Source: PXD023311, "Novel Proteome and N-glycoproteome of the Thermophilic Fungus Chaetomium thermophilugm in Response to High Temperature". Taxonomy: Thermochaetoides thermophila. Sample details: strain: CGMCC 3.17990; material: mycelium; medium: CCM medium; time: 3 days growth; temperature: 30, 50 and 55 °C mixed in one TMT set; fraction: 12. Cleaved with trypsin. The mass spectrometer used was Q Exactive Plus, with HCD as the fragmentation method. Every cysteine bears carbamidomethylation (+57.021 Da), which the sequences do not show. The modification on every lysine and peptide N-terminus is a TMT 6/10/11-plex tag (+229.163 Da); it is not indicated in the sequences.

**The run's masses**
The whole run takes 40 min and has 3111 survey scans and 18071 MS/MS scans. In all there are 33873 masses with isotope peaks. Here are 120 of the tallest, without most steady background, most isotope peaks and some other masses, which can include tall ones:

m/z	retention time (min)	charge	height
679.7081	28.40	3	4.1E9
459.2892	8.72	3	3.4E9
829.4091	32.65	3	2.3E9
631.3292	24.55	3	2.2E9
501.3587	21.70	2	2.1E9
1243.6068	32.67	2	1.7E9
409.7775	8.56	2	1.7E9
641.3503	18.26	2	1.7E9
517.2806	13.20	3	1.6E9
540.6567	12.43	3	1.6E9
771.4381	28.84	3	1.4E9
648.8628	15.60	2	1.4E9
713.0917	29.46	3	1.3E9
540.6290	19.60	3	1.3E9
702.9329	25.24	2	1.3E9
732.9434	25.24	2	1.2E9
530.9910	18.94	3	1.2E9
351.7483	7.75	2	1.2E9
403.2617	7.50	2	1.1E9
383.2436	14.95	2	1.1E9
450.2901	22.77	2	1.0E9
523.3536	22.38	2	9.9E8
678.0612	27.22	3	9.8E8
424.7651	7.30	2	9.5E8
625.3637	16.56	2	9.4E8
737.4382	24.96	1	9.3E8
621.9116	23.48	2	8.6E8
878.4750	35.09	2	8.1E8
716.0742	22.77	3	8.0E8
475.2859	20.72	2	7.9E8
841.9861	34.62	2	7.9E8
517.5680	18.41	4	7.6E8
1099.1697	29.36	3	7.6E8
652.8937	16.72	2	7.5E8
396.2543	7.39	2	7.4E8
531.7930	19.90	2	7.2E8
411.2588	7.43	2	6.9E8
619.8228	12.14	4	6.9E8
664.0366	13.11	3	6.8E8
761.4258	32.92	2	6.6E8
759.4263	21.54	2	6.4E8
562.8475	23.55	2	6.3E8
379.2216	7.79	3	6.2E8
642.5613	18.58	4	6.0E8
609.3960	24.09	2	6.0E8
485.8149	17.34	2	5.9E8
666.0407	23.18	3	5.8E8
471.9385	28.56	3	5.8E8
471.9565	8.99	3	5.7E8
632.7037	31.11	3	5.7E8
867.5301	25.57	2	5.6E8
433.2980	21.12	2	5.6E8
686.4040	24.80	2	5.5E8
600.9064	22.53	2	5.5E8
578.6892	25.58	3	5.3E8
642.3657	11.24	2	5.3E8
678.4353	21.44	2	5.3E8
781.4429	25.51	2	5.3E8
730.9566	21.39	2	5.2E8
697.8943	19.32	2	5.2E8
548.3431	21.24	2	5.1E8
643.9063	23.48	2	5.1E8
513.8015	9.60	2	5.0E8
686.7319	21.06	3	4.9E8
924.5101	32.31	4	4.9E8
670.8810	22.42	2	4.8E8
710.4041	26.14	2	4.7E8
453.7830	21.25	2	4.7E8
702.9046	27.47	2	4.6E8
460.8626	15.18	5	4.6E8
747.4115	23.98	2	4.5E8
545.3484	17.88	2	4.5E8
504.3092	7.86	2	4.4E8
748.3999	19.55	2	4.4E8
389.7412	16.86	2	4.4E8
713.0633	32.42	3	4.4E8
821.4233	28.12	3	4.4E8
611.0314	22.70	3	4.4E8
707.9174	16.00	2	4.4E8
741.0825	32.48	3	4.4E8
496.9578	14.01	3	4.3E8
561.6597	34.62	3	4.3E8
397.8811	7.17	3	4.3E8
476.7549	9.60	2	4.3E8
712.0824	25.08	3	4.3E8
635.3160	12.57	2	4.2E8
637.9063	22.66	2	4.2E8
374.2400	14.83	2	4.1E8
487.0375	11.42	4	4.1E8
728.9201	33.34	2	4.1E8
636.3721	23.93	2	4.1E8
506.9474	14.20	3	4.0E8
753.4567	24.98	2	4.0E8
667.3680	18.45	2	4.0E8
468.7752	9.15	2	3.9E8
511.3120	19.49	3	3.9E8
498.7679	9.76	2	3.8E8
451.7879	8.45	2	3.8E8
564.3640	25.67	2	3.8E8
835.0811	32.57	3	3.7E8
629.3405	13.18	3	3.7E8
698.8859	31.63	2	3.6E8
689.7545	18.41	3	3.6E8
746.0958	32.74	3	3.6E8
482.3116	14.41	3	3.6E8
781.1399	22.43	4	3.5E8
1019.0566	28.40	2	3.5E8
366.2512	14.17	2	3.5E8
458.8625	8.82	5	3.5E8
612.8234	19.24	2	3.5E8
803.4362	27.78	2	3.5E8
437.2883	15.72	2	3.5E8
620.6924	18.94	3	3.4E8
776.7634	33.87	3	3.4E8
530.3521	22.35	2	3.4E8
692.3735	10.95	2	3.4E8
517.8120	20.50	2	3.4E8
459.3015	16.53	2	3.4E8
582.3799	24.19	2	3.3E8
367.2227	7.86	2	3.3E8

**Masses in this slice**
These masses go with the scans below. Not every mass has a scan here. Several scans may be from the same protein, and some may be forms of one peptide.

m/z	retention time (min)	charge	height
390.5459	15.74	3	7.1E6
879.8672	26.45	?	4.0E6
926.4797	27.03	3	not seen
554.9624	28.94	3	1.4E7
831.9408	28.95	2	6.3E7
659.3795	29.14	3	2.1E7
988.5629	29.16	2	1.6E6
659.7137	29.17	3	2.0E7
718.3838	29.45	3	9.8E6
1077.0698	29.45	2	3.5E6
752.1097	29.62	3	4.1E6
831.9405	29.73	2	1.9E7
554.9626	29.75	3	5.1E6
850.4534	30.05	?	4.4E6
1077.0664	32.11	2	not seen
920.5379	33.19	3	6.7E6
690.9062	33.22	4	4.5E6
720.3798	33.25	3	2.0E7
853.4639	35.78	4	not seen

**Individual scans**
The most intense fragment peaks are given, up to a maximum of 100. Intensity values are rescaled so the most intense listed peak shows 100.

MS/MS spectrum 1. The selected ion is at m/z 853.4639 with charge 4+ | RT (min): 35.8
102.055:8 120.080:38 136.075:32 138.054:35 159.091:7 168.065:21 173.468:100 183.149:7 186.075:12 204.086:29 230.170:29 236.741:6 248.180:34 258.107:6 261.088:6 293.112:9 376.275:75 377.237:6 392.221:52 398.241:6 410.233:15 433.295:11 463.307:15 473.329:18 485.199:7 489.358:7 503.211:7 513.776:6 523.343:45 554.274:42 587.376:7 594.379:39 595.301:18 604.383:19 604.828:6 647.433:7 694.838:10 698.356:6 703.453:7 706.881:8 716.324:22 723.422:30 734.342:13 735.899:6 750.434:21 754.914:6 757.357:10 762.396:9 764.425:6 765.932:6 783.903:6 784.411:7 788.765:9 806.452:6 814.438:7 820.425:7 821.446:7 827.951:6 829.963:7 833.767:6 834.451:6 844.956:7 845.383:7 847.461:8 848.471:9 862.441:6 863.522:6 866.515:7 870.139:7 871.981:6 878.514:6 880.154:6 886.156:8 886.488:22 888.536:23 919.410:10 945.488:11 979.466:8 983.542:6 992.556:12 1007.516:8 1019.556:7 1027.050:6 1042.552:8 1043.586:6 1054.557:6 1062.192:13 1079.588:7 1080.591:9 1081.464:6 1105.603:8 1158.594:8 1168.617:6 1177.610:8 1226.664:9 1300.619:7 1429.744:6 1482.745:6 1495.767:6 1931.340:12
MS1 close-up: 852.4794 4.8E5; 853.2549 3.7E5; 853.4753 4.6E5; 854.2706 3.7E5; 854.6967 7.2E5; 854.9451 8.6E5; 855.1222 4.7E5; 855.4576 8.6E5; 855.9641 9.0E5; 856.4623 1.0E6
Interpretation: unassigned

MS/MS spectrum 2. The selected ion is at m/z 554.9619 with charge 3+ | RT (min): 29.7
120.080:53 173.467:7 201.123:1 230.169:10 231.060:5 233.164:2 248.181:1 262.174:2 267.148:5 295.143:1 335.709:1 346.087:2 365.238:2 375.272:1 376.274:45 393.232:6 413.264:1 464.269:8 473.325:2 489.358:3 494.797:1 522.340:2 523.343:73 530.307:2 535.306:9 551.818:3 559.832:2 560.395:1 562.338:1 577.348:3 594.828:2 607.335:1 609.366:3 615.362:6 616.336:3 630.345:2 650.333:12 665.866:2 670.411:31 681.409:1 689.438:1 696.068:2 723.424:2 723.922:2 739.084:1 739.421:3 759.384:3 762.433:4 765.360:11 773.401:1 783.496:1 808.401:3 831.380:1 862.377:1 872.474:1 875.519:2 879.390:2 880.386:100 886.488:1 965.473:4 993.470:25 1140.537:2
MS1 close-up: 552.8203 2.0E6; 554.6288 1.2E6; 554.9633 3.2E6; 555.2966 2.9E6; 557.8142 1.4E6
Interpretation: YAADN(+0.98)DLFFK - 99%
From: Peroxidase (CTHT_0054130, G0SBM7, Chaetomium thermophilum)
What each peak is: 120.080 imm F | 230.169 whole tag | 231.060 DN(+0.98) internal | 262.174 y2(2+) | 267.148 FF-CO internal | 295.143 FF internal | 335.709 y3(2+) | 346.087 DN(+0.98)D internal | 365.238 a1 | 376.274 y1 | 393.232 b1 | 464.269 b2 | 523.343 y2 | 535.306 b3 | 650.333 b4 | 670.411 y3 | 765.360 b5 | 783.496 y4 | 862.377 b6-H2O | 880.386 b6 | 965.473 a7 | 993.470 b7 | 1140.537 b8

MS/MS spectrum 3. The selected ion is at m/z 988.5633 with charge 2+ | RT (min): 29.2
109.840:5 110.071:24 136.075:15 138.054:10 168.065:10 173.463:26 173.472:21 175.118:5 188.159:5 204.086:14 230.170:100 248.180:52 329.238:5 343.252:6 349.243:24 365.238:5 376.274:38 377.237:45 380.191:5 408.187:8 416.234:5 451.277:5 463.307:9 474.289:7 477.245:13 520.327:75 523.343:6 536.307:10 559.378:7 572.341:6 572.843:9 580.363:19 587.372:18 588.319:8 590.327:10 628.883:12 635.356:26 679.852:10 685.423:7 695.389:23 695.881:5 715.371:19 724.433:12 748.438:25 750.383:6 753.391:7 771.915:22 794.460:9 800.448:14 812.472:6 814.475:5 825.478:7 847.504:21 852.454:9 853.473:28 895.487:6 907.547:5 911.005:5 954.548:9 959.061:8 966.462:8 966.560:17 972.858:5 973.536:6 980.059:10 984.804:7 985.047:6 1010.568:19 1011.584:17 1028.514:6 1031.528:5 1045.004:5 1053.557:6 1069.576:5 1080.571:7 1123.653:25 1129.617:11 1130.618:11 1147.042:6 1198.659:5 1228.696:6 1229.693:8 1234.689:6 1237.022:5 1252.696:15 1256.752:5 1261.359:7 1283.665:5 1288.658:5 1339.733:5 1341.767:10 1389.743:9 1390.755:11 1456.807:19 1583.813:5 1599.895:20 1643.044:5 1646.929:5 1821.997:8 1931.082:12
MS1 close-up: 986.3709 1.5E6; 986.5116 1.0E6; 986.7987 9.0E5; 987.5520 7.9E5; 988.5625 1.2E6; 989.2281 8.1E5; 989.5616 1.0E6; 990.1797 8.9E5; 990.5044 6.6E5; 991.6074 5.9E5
Interpretation: FPLHELYVIDGSK - 99%
From: Ste24 endopeptidase (CTHT_0065460, G0SG88, Chaetomium thermophilum)
What each peak is: 110.071 imm H | 136.075 imm Y | 230.170 whole tag | 349.243 a1 | 376.274 y1 | 377.237 b1 | 380.191 LHE internal | 463.307 y2 | 474.289 b2 | 477.245 PLHE internal | 520.327 y3 | 559.378 a3 | 587.372 b3 | 590.327 PLHEL internal | 635.356 y4 | 695.389 y10(2+) | 724.433 b4 | 748.438 y5 | 753.391 PLHELY internal | 800.448 y12(2+) | 825.478 a5 | 847.504 y6 | 853.473 b5 | 966.560 b6 | 980.059 parent-NH3(2+) | 1010.568 y7 | 1123.653 y8 | 1129.617 b7 | 1130.618 b7+i | 1228.696 b8 | 1229.693 b8+i | 1234.689 y9-H2O | 1252.696 y9 | 1341.767 b9 | 1389.743 y10 | 1390.755 y10+i | 1456.807 b10 | 1599.895 y12

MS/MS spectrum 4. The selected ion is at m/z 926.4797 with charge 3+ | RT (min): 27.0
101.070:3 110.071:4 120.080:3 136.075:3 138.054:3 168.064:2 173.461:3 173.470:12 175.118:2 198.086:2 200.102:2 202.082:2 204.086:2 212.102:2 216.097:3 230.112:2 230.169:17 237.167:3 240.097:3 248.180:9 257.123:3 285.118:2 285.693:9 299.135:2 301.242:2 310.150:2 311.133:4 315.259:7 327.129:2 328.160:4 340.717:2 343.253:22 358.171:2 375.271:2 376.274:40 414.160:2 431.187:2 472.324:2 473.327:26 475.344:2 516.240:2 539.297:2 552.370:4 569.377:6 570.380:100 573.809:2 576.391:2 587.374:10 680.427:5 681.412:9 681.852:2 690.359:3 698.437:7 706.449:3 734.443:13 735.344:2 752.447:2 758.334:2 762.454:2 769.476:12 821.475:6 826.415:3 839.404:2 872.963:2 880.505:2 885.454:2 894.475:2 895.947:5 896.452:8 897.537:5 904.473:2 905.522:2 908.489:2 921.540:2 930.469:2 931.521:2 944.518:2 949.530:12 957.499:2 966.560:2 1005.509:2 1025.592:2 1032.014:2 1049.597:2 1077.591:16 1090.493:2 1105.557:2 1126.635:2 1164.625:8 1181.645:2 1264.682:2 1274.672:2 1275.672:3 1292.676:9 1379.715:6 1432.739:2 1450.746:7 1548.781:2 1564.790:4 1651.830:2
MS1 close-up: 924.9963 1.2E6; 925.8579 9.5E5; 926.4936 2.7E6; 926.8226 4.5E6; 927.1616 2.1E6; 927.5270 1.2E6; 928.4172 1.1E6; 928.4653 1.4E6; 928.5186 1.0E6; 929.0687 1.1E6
Interpretation: IPFFSQQSQSANSTQQAQPPK - 90%
From: Putative holocytochrome-c1 synthase (CTHT_0020930_2, P9WES7, Chaetomium thermophilum)
What each peak is: 101.070 imm Q | 120.080 imm F | 198.086 SQ-H2O internal | 200.102 QA internal | 202.082 NS internal | 212.102 TQ-H2O internal | 216.097 SQ internal | 230.112 TQ internal | 230.169 whole tag | 237.167 y2(2+) | 257.123 QQ internal | 285.693 y3(2+) | 315.259 a1 | 328.160 QQA internal | 343.253 b1 | 358.171 TQQ internal | 376.274 y1 | 431.187 SQQS internal | 473.327 y2 | 552.370 y3-H2O | 570.380 y3 | 587.374 b3 | 680.427 y4-H2O | 681.412 y4-NH3 | 698.437 y4 | 706.449 a4 | 734.443 b4 | 735.344 PFFSQQ internal | 752.447 y5-NH3 | 769.476 y5 | 821.475 b5 | 880.505 y6-NH3 | 897.537 y6 | 921.540 a6 | 931.521 b6-H2O | 949.530 b6 | 1025.592 y7 | 1049.597 a7 | 1077.591 b7 | 1126.635 y8 | 1164.625 b8 | 1264.682 a9 | 1274.672 b9-H2O | 1275.672 b9-H2O+i | 1292.676 b9 | 1379.715 b10 | 1432.739 b11-H2O | 1450.746 b11 | 1564.790 b12 | 1651.830 b13

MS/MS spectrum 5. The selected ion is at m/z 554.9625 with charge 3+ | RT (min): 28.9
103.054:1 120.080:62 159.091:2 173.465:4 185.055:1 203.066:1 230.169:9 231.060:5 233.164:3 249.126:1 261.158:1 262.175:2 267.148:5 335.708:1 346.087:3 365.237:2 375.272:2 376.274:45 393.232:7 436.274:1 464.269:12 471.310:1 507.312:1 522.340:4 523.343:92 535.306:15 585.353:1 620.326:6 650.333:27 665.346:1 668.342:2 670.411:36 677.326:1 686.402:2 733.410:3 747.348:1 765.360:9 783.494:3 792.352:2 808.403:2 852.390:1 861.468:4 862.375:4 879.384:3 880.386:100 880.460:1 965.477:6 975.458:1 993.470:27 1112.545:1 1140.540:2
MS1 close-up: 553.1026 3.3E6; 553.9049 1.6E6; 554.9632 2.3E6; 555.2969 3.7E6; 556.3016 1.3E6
The same precursor as scan 2. Shared peaks include scan 2's b7, b8, y1, y2, y2(2+), y3, y3(2+) and y4.
Interpretation: YAADN(+0.98)DLFFK - 99%
From: Peroxidase (CTHT_0054130, G0SBM7, Chaetomium thermophilum)
What each peak is: 120.080 imm F | 203.066 DN(+0.98)-CO internal | 230.169 whole tag | 231.060 DN(+0.98) internal | 233.164 LF-CO internal | 261.158 LF internal | 262.175 y2(2+) | 335.708 y3(2+) | 346.087 DN(+0.98)D internal | 365.237 a1 | 376.274 y1 | 393.232 b1 | 436.274 a2 | 464.269 b2 | 507.312 a3 | 523.343 y2 | 535.306 b3 | 650.333 b4 | 670.411 y3 | 747.348 b5-H2O | 765.360 b5 | 783.494 y4 | 852.390 a6 | 862.375 b6-H2O | 880.386 b6 | 965.477 a7 | 975.458 b7-H2O | 993.470 b7 | 1112.545 a8 | 1140.540 b8

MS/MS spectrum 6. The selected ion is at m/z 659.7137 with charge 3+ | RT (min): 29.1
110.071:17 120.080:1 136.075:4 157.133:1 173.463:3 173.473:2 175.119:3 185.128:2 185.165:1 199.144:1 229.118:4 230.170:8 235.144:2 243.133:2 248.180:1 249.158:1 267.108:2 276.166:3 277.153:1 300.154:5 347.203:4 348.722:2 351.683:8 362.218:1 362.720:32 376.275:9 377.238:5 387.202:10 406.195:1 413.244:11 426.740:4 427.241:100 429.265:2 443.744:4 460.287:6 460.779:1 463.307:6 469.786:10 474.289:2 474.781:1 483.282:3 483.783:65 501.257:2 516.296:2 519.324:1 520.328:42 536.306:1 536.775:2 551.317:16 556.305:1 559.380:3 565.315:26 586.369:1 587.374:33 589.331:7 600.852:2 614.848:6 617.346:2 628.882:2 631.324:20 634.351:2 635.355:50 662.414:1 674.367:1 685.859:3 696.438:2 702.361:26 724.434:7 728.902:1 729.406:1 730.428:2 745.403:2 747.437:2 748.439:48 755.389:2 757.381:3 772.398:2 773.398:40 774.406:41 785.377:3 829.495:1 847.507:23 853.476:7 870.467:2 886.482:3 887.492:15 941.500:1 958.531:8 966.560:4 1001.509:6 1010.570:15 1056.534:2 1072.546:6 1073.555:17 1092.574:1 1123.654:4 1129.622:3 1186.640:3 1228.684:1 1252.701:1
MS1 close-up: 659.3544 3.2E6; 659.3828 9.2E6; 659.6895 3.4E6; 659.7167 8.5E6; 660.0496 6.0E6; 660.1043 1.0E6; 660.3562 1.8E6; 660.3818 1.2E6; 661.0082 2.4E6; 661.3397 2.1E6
Interpretation: FPLHELYVIDGSK picked at isotope +1 - 99%
From: Ste24 endopeptidase (CTHT_0065460, G0SG88, Chaetomium thermophilum)
What each peak is: 110.071 imm H | 120.080 imm F | 136.075 imm Y | 229.118 ID internal | 230.170 whole tag | 243.133 EL internal | 249.158 LY-CO internal | 267.108 HE internal | 277.153 LY internal | 362.720 b4(2+) | 376.275 y1 | 377.238 b1 | 406.195 ELY internal | 427.241 b5(2+) | 463.307 y2 | 474.289 b2 | 474.781 b6-H2O(2+) | 483.783 b6(2+) | 520.328 y3 | 556.305 b7-H2O(2+) | 559.380 a3 | 565.315 b7(2+) | 587.374 b3 | 614.848 b8(2+) | 617.346 y4-H2O | 635.355 y4 | 696.438 a4 | 724.434 b4 | 728.902 b10(2+) | 729.406 b10(2+)+i | 730.428 y5-H2O | 748.439 y5 | 829.495 y6-H2O | 847.507 y6 | 853.476 b5 | 966.560 b6 | 1010.570 y7 | 1123.654 y8 | 1129.622 b7 | 1228.684 b8 | 1252.701 y9

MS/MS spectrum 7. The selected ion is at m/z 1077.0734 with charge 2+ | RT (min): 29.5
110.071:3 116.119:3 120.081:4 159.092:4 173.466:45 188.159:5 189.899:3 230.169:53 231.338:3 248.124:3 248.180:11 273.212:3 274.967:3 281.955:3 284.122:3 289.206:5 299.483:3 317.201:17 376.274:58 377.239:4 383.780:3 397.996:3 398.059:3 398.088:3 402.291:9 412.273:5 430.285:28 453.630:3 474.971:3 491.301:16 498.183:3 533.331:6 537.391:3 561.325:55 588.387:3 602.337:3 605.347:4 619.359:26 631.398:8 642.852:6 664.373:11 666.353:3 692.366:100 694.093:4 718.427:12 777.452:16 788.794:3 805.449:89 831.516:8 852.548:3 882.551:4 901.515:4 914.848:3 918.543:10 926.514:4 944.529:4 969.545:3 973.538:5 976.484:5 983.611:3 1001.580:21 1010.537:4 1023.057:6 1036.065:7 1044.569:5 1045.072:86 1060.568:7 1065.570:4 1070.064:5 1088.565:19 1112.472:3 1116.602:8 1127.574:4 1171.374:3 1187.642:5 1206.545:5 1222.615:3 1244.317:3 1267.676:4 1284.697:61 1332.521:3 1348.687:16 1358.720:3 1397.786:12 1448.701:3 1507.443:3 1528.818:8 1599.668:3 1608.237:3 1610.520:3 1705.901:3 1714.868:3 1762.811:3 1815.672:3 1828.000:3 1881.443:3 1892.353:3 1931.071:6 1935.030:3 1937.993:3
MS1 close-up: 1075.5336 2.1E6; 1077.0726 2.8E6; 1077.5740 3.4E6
Interpretation: SLMMLPADM(+15.99)SLVQDK - 99%
From: Peroxidase (CTHT_0054130, G0SBM7, Chaetomium thermophilum)
What each peak is: 230.169 whole tag | 284.122 PAD internal | 289.206 a1 | 317.201 b1 | 376.274 y1 | 402.291 a2 | 412.273 b2-H2O | 430.285 b2 | 491.301 y2 | 533.331 a3 | 561.325 b3 | 602.337 y3-NH3 | 619.359 y3 | 664.373 a4 | 692.366 b4 | 718.427 y4 | 777.452 a5 | 805.449 b5 | 831.516 y5 | 901.515 y6-NH3 | 918.543 y6 | 973.538 b7 | 1001.580 y7-CH4SO | 1045.072 parent-CH4SO(2+) | 1060.568 a8 | 1065.570 y7 | 1088.565 b8 | 1116.602 y8-CH4SO | 1187.642 y9-CH4SO | 1284.697 y10-CH4SO | 1348.687 y10 | 1397.786 y11-CH4SO | 1528.818 y12-CH4SO

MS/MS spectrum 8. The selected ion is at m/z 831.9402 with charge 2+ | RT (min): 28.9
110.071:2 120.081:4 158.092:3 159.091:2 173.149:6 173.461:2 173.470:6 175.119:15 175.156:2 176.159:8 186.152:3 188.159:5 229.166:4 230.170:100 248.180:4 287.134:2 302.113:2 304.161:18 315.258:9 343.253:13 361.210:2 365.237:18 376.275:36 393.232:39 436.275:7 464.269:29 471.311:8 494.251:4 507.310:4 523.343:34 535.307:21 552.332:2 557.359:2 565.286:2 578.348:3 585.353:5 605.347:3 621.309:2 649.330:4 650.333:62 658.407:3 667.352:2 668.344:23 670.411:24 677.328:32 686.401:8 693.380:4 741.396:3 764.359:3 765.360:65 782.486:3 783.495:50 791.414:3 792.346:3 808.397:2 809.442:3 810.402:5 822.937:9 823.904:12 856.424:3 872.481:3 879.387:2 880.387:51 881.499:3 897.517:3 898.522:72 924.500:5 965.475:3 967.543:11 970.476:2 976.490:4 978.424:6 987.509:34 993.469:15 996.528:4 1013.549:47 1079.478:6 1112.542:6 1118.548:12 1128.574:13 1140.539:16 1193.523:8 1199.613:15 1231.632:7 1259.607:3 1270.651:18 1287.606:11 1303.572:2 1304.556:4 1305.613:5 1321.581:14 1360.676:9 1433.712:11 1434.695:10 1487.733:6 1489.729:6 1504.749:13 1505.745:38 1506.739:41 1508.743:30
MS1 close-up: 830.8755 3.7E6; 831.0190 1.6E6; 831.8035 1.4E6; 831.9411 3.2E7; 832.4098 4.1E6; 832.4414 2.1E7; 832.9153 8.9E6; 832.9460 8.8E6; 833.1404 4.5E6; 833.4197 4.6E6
The same neutral mass as scan 5, in a different charge state and at about the same time. Shared peaks include that scan's b5, b6, b7, b8, y1, y2, y3 and y4.
Interpretation: YAADN(+0.98)DLFFK - 99%
From: Peroxidase (CTHT_0054130, G0SBM7, Chaetomium thermophilum)
What each peak is: 120.081 imm F | 230.170 whole tag | 365.237 a1 | 376.275 y1 | 393.232 b1 | 436.275 a2 | 464.269 b2 | 507.310 a3 | 523.343 y2 | 535.307 b3 | 650.333 b4 | 670.411 y3 | 765.360 b5 | 783.495 y4 | 822.937 parent-H2O(2+) | 880.387 b6 | 881.499 y5-NH3 | 898.522 y5 | 965.475 a7 | 993.469 b7 | 996.528 y6-NH3 | 1013.549 y6 | 1112.542 a8 | 1128.574 y7 | 1140.539 b8 | 1199.613 y8 | 1259.607 a9 | 1270.651 y9 | 1287.606 b9

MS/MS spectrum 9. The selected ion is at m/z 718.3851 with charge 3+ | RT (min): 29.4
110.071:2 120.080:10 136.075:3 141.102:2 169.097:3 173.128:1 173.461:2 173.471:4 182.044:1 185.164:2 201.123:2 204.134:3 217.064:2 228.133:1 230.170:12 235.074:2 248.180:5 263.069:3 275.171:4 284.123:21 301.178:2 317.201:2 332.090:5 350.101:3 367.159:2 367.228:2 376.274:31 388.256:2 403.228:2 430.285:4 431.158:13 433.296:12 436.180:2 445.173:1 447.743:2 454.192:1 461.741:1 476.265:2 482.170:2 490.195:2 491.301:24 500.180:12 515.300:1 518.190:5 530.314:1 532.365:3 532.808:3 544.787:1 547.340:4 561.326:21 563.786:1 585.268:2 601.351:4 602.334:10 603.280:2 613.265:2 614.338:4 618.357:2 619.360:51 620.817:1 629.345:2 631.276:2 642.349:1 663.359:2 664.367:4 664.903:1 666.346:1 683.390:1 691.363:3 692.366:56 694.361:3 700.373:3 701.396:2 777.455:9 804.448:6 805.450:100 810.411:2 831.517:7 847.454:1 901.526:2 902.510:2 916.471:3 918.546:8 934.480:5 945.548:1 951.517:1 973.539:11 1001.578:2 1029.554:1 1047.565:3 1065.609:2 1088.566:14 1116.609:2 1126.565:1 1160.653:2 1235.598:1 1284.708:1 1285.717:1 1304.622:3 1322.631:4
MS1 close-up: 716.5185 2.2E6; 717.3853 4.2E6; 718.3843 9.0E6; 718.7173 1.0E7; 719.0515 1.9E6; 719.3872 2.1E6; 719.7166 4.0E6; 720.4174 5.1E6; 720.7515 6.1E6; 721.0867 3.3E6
Same neutral mass as scan 7, at another charge and at about the same time. Shared peaks include that scan's b5, b7, b8, y1, y2, y3, y5 and y6.
Interpretation: SLMMLPADM(+15.99)SLVQDK - 99%
From: Peroxidase (CTHT_0054130, G0SBM7, Chaetomium thermophilum)
What each peak is: 141.102 PA-CO internal | 169.097 PA internal | 173.128 SL-CO internal | 201.123 SL internal | 217.064 M(+15.99)S-H2O internal | 228.133 VQ internal | 230.170 whole tag | 235.074 M(+15.99)S internal | 263.069 DM(+15.99) internal | 284.123 PAD internal | 301.178 y3-H2O(2+) | 317.201 b1 | 332.090 DM(+15.99)S-H2O internal | 350.101 DM(+15.99)S internal | 376.274 y1 | 430.285 b2 | 431.158 PADM(+15.99) internal | 491.301 y2 | 518.190 PADM(+15.99)S internal | 561.326 b3 | 601.351 y3-H2O | 602.334 y3-NH3 | 619.360 y3 | 631.276 PADM(+15.99)SL internal | 664.367 a4 | 692.366 b4 | 701.396 y4-NH3 | 777.455 a5 | 805.450 b5 | 831.517 y5 | 902.510 b6 | 918.546 y6 | 945.548 a7 | 973.539 b7 | 1001.578 y7-CH4SO | 1047.565 y7-H2O | 1088.566 b8 | 1116.609 y8-CH4SO | 1235.598 b9 | 1304.622 b10-H2O | 1322.631 b10

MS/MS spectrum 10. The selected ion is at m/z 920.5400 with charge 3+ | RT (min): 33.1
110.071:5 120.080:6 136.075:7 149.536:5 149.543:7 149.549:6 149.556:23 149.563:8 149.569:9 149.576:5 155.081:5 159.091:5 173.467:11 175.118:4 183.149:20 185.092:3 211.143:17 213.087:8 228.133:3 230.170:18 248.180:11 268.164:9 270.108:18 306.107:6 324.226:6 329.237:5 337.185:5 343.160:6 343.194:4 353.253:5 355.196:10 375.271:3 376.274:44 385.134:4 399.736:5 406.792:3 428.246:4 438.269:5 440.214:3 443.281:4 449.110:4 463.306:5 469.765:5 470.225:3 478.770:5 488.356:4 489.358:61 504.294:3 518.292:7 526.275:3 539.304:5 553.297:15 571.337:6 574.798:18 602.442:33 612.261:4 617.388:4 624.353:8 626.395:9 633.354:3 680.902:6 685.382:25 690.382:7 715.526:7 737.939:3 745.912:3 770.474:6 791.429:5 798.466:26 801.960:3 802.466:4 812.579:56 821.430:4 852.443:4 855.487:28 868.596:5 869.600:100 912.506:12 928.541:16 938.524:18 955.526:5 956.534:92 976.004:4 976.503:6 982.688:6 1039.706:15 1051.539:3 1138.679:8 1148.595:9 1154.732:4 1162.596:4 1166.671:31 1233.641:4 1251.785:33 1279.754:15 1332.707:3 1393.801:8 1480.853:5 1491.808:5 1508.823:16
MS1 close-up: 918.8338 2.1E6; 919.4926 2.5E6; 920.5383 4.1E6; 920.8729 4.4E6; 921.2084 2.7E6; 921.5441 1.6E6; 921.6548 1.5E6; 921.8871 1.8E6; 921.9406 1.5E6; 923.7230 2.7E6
Interpretation: VNQNLGTPIINDPDGLGPLILK - 99%
From: DNA-directed RNA polymerase II subunit RPB3 (CTHT_0016050, G0S256, Chaetomium thermophilum)
What each peak is: 155.081 GP internal | 183.149 PI-CO internal | 185.092 DP-CO internal | 211.143 PI internal | 213.087 DP internal | 228.133 NL internal | 230.170 whole tag | 268.164 LGP internal | 270.108 PDG internal | 324.226 PII internal | 329.237 b1 | 343.160 IND internal | 376.274 y1 | 385.134 DPDG internal | 406.792 y5(2+) | 438.269 PIIN internal | 440.214 INDP internal | 443.281 b2 | 489.358 y2 | 553.297 PIIND internal | 571.337 b3 | 602.442 y3 | 617.388 y10-H2O(2+) | 626.395 y10(2+) | 685.382 b4 | 715.526 y4 | 770.474 a5 | 798.466 b5 | 812.579 y5 | 855.487 b6 | 869.600 y6 | 928.541 a7 | 938.524 b7-H2O | 956.534 b7 | 982.688 y7 | 1039.706 y8 | 1138.679 a9 | 1154.732 y9 | 1166.671 b9 | 1251.785 y10 | 1279.754 b10 | 1393.801 b11 | 1480.853 y12 | 1491.808 b12-NH3 | 1508.823 b12

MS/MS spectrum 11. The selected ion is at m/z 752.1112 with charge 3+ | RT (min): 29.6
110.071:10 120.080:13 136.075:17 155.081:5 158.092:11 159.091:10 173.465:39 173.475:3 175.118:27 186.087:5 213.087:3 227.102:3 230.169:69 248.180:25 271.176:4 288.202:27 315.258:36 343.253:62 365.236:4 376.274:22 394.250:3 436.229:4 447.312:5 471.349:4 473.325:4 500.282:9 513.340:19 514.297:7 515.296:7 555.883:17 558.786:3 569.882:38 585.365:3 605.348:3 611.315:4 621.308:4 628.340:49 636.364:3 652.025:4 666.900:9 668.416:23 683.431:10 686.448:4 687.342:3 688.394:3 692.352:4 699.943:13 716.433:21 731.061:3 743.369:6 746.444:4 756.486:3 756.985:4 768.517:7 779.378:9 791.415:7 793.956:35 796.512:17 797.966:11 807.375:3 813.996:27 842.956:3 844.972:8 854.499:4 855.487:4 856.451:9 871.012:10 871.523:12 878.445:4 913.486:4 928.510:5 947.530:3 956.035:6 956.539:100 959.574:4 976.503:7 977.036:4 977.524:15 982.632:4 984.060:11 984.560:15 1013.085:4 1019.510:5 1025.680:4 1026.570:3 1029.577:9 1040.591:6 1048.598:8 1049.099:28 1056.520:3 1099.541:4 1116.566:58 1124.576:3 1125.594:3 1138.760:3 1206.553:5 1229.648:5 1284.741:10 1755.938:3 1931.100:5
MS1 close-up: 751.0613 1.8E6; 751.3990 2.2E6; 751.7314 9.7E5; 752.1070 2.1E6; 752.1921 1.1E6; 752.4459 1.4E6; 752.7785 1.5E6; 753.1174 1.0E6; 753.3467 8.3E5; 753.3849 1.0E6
Interpretation: IPLDKIPYIDNPELR - 99%
From: DUF431 domain-containing protein (CTHT_0063250, G0SEC4, Chaetomium thermophilum)
What each peak is: 136.075 imm Y | 158.092 y1-NH3 | 175.118 y1 | 227.102 PE internal | 230.169 whole tag | 271.176 y2-NH3 | 288.202 y2 | 315.258 a1 | 343.253 b1 | 471.349 KI internal | 513.340 b5(2+) | 514.297 y4 | 558.786 y9(2+) | 569.882 b6(2+) | 611.315 y5-NH3 | 628.340 y5 | 668.416 b4 | 683.431 PLDK internal | 699.943 b8(2+) | 743.369 y6 | 756.486 b9(2+) | 756.985 b9(2+)+i | 793.956 y11(2+) | 796.512 PLDKI internal | 813.996 b10(2+) | 842.956 y12-NH3(2+) | 856.451 y7 | 871.012 b11(2+) | 947.530 y14-H2O(2+) | 956.539 y14(2+) | 984.060 b13(2+) | 984.560 b13(2+)+i | 1019.510 y8 | 1025.680 b5 | 1099.541 y9-NH3 | 1116.566 y9 | 1138.760 b6 | 1229.648 y10

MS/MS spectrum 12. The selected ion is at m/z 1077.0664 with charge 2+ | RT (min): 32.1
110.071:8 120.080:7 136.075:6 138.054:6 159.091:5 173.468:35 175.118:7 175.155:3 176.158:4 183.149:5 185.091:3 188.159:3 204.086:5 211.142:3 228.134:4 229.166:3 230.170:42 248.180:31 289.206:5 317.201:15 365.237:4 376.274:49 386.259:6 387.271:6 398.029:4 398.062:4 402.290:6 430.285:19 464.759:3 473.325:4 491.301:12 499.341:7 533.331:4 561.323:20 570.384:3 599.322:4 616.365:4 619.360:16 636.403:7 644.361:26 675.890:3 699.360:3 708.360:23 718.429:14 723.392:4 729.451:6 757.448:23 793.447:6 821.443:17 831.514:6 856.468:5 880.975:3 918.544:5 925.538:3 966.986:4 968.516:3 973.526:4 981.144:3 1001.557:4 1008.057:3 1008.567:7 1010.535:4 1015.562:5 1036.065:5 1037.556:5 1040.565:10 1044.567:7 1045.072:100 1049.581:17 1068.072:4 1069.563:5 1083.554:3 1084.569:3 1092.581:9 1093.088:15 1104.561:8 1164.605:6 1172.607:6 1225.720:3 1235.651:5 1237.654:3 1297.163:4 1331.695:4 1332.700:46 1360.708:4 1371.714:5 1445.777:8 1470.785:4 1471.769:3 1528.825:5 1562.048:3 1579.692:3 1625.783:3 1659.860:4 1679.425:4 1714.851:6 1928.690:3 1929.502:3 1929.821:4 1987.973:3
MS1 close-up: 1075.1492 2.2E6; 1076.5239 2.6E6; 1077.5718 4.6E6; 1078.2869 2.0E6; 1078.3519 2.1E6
The same precursor as scan 7, but 3 min later. A modification may sit on another residue here, which would move the fragments between the two sites. Shared peaks include that scan's b2, b3, y1, y2, y3, y4, y5 and y6.
Interpretation: SLMM(+15.99)LPADMSLVQDK - 90%
From: Peroxidase (CTHT_0054130, G0SBM7, Chaetomium thermophilum)
What each peak is: 230.170 whole tag | 289.206 a1 | 317.201 b1 | 376.274 y1 | 402.290 a2 | 430.285 b2 | 491.301 y2 | 533.331 a3 | 561.323 b3 | 619.360 y3 | 644.361 b4-CH4SO | 708.360 b4 | 718.429 y4 | 723.392 y11(2+) | 757.448 b5-CH4SO | 793.447 a5 | 821.443 b5 | 831.514 y5 | 918.544 y6 | 925.538 b7-CH4SO | 1040.565 b8-CH4SO | 1045.072 parent-CH4SO(2+) | 1049.581 y7 | 1068.072 parent-H2O(2+) | 1104.561 b8 | 1164.605 y8 | 1235.651 y9 | 1332.700 y10 | 1371.714 b11-CH4SO | 1445.777 y11 | 1470.785 b12-CH4SO | 1528.825 y12-CH4SO | 1659.860 y13-CH4SO

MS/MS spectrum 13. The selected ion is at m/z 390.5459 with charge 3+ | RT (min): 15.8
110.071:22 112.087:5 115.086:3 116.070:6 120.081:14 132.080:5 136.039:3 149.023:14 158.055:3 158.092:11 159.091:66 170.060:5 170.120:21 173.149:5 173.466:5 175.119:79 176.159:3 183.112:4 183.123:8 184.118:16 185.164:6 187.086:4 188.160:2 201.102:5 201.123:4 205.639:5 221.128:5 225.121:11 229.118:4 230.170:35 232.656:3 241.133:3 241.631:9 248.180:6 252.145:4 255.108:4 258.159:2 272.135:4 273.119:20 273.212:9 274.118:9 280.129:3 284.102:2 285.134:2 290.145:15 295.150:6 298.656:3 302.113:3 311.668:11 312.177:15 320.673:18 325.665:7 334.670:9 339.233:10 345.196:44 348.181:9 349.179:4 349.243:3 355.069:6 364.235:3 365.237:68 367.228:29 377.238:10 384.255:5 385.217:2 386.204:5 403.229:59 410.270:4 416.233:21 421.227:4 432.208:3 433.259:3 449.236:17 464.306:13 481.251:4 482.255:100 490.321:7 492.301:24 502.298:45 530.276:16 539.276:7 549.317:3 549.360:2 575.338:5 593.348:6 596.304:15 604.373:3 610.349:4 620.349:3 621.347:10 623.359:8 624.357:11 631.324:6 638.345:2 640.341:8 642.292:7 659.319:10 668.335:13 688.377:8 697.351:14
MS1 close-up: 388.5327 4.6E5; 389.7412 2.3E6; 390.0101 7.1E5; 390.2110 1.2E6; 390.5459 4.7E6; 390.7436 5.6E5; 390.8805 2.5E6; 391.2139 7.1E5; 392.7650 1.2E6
Interpretation: HDWVIDR - 99%
From: Putative holocytochrome-c1 synthase (CTHT_0020930_2, P9WES7, Chaetomium thermophilum)
What each peak is: 110.071 imm H | 112.087 imm R-NH3 | 158.092 y1-NH3 | 159.091 imm W | 175.119 y1 | 184.118 b1(2+) | 201.123 ID-CO internal | 229.118 ID internal | 230.170 whole tag | 241.631 b2(2+) | 272.135 y2-H2O | 273.119 y2-NH3 | 274.118 DW-CO internal | 290.145 y2 | 302.113 DW internal | 325.665 b3-H2O(2+) | 334.670 b3(2+) | 339.233 a1 | 367.228 b1 | 385.217 y3-H2O | 386.204 y3-NH3 | 403.229 y3 | 482.255 b2 | 502.298 y4 | 640.341 a3 | 668.335 b3 | 688.377 y5

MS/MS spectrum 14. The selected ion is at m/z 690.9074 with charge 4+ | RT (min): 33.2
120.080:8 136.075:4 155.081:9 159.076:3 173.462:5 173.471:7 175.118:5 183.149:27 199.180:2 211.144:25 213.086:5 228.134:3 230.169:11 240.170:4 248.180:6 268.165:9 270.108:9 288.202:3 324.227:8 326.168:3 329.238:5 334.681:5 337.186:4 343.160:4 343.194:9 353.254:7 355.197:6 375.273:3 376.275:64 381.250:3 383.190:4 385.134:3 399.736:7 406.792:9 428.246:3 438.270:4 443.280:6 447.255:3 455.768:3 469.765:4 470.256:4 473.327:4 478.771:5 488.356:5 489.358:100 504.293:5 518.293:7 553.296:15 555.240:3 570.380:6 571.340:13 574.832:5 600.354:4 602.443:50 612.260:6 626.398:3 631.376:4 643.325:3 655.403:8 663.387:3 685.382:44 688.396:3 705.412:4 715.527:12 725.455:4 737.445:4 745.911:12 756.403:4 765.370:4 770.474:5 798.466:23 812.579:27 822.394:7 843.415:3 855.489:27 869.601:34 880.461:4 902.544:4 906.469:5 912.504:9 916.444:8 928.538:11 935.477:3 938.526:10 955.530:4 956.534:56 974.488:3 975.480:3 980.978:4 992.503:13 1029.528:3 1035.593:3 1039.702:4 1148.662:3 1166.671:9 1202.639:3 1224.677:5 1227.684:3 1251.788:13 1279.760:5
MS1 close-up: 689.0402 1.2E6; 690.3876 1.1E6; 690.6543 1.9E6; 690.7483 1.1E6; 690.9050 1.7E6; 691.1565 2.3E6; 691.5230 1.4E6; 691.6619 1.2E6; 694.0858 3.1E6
Interpretation: VNQNLGTPIINDPDGLGPLILK picked at isotope +1 - 99%
From: DNA-directed RNA polymerase II subunit RPB3 (CTHT_0016050, G0S256, Chaetomium thermophilum)
What each peak is: 155.081 GP internal | 159.076 GT internal | 183.149 PI-CO internal | 211.144 PI internal | 213.086 DP internal | 228.134 NL internal | 230.169 whole tag | 268.165 LGP internal | 270.108 PDG internal | 324.227 PII internal | 329.238 b1 | 343.160 IND internal | 376.275 y1 | 381.250 LGPL internal | 383.190 PDGL internal | 385.134 DPDG internal | 406.792 y5(2+) | 438.270 PIIN internal | 443.280 b2 | 489.358 y2 | 553.296 PIIND internal | 571.340 b3 | 602.443 y3 | 626.398 y10(2+) | 685.382 b4 | 715.527 y4 | 770.474 a5 | 798.466 b5 | 812.579 y5 | 855.489 b6 | 869.601 y6 | 902.544 y15(2+) | 928.538 a7 | 938.526 b7-H2O | 956.534 b7 | 1039.702 y8 | 1148.662 b9-H2O | 1166.671 b9 | 1251.788 y10 | 1279.760 b10

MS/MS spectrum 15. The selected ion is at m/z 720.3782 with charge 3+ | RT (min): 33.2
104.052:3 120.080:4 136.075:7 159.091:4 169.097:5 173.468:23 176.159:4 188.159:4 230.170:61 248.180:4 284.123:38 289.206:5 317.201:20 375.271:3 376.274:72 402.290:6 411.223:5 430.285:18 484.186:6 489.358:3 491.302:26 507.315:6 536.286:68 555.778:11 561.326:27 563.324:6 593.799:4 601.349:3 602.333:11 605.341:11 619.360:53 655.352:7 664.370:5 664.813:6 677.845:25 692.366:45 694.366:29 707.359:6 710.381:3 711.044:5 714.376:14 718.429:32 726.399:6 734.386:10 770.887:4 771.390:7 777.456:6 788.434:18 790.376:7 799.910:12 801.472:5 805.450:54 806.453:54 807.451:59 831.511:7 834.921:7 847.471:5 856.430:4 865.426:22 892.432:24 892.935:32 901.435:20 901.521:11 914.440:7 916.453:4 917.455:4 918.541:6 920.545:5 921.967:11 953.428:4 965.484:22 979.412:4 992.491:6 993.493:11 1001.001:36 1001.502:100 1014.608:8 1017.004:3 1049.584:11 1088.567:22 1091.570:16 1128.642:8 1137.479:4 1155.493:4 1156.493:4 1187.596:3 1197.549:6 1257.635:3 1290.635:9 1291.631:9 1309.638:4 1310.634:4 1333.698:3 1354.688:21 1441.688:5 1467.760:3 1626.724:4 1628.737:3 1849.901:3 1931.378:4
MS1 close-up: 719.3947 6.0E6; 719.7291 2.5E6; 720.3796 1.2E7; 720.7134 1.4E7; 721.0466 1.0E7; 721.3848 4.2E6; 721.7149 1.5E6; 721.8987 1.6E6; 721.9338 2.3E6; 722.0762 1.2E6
Compared with scan 9, the neutral mass is about 5.98 Da heavier. Recurring here: scan 9's b3, b4, b5, y1, y2, y3, y5 and y6.
Interpretation: SLMMLPADMSLVQDK plus a sodium ion in place of a proton (+21.982 Da), site not determined - 90%
From: Peroxidase (CTHT_0054130, G0SBM7, Chaetomium thermophilum)
What each peak is: 104.052 imm M | 230.170 whole tag | 289.206 a1 | 317.201 b1 | 376.274 y1 | 402.290 a2 | 430.285 b2 | 491.302 y2 | 561.326 b3 | 593.799 y8(2+) | 601.349 y3-H2O | 602.333 y3-NH3 | 619.360 y3 | 664.370 a4 | 677.845 y10(2+) | 692.366 b4 | 714.376 parent-H2O(3+) | 718.429 y4 | 734.386 y11(2+) | 777.456 a5 | 799.910 y12(2+) | 805.450 b5 | 806.453 b5+i | 831.511 y5 | 865.426 y13(2+) | 901.521 y6-NH3 | 918.541 y6 | 921.967 y14(2+) | 1049.584 y7 | 1257.635 y9 | 1354.688 y10 | 1467.760 y11

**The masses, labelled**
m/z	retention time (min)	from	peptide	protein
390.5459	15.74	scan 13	HDWVIDR	CTHT_0020930_2
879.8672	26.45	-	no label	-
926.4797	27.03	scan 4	IPFFSQQSQSANSTQQAQPPK	CTHT_0020930_2
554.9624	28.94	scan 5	YAADN(+0.98)DLFFK	Peroxidase (G0SBM7)
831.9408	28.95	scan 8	YAADN(+0.98)DLFFK	Peroxidase (G0SBM7)
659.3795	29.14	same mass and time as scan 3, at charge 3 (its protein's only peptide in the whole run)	FPLHELYVIDGSK	Ste24 endopeptidase (G0SG88) (rests on one peptide)
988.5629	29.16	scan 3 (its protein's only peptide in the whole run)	FPLHELYVIDGSK	Ste24 endopeptidase (G0SG88) (rests on one peptide)
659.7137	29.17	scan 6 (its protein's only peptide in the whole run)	FPLHELYVIDGSK picked at isotope +1	Ste24 endopeptidase (G0SG88) (rests on one peptide)
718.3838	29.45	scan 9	SLMMLPADM(+15.99)SLVQDK	Peroxidase (G0SBM7)
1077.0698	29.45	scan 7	SLMMLPADM(+15.99)SLVQDK	Peroxidase (G0SBM7)
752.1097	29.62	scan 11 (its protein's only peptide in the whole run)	IPLDKIPYIDNPELR	DUF431 domain-containing protein (G0SEC4) (rests on one peptide)
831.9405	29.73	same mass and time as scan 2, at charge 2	YAADN(+0.98)DLFFK	Peroxidase (G0SBM7)
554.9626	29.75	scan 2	YAADN(+0.98)DLFFK	Peroxidase (G0SBM7)
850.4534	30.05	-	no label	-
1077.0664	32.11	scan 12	SLMM(+15.99)LPADMSLVQDK	Peroxidase (G0SBM7)
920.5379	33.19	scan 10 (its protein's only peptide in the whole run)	VNQNLGTPIINDPDGLGPLILK	DNA-directed RNA polymerase II subunit RPB3 (G0S256) (rests on one peptide)
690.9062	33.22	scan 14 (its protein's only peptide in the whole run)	VNQNLGTPIINDPDGLGPLILK picked at isotope +1	DNA-directed RNA polymerase II subunit RPB3 (G0S256) (rests on one peptide)
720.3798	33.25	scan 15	SLMMLPADMSLVQDK with a sodium ion in place of a proton (+21.982 Da) (unlocalised)	Peroxidase (G0SBM7)
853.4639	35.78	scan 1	no label	-

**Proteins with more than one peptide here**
- Scans 2, 5, 7, 8, 9, 12 and 15: 2 peptides of Peroxidase (CTHT_0054130, G0SBM7, Chaetomium thermophilum). These scans cover residues 293-307 and 316-325 of its 355 residues.
- Scans 4 and 13: 2 peptides of Putative holocytochrome-c1 synthase (CTHT_0020930_2, P9WES7, Chaetomium thermophilum). These scans cover residues 75-95 and 230-236 of its 287 residues.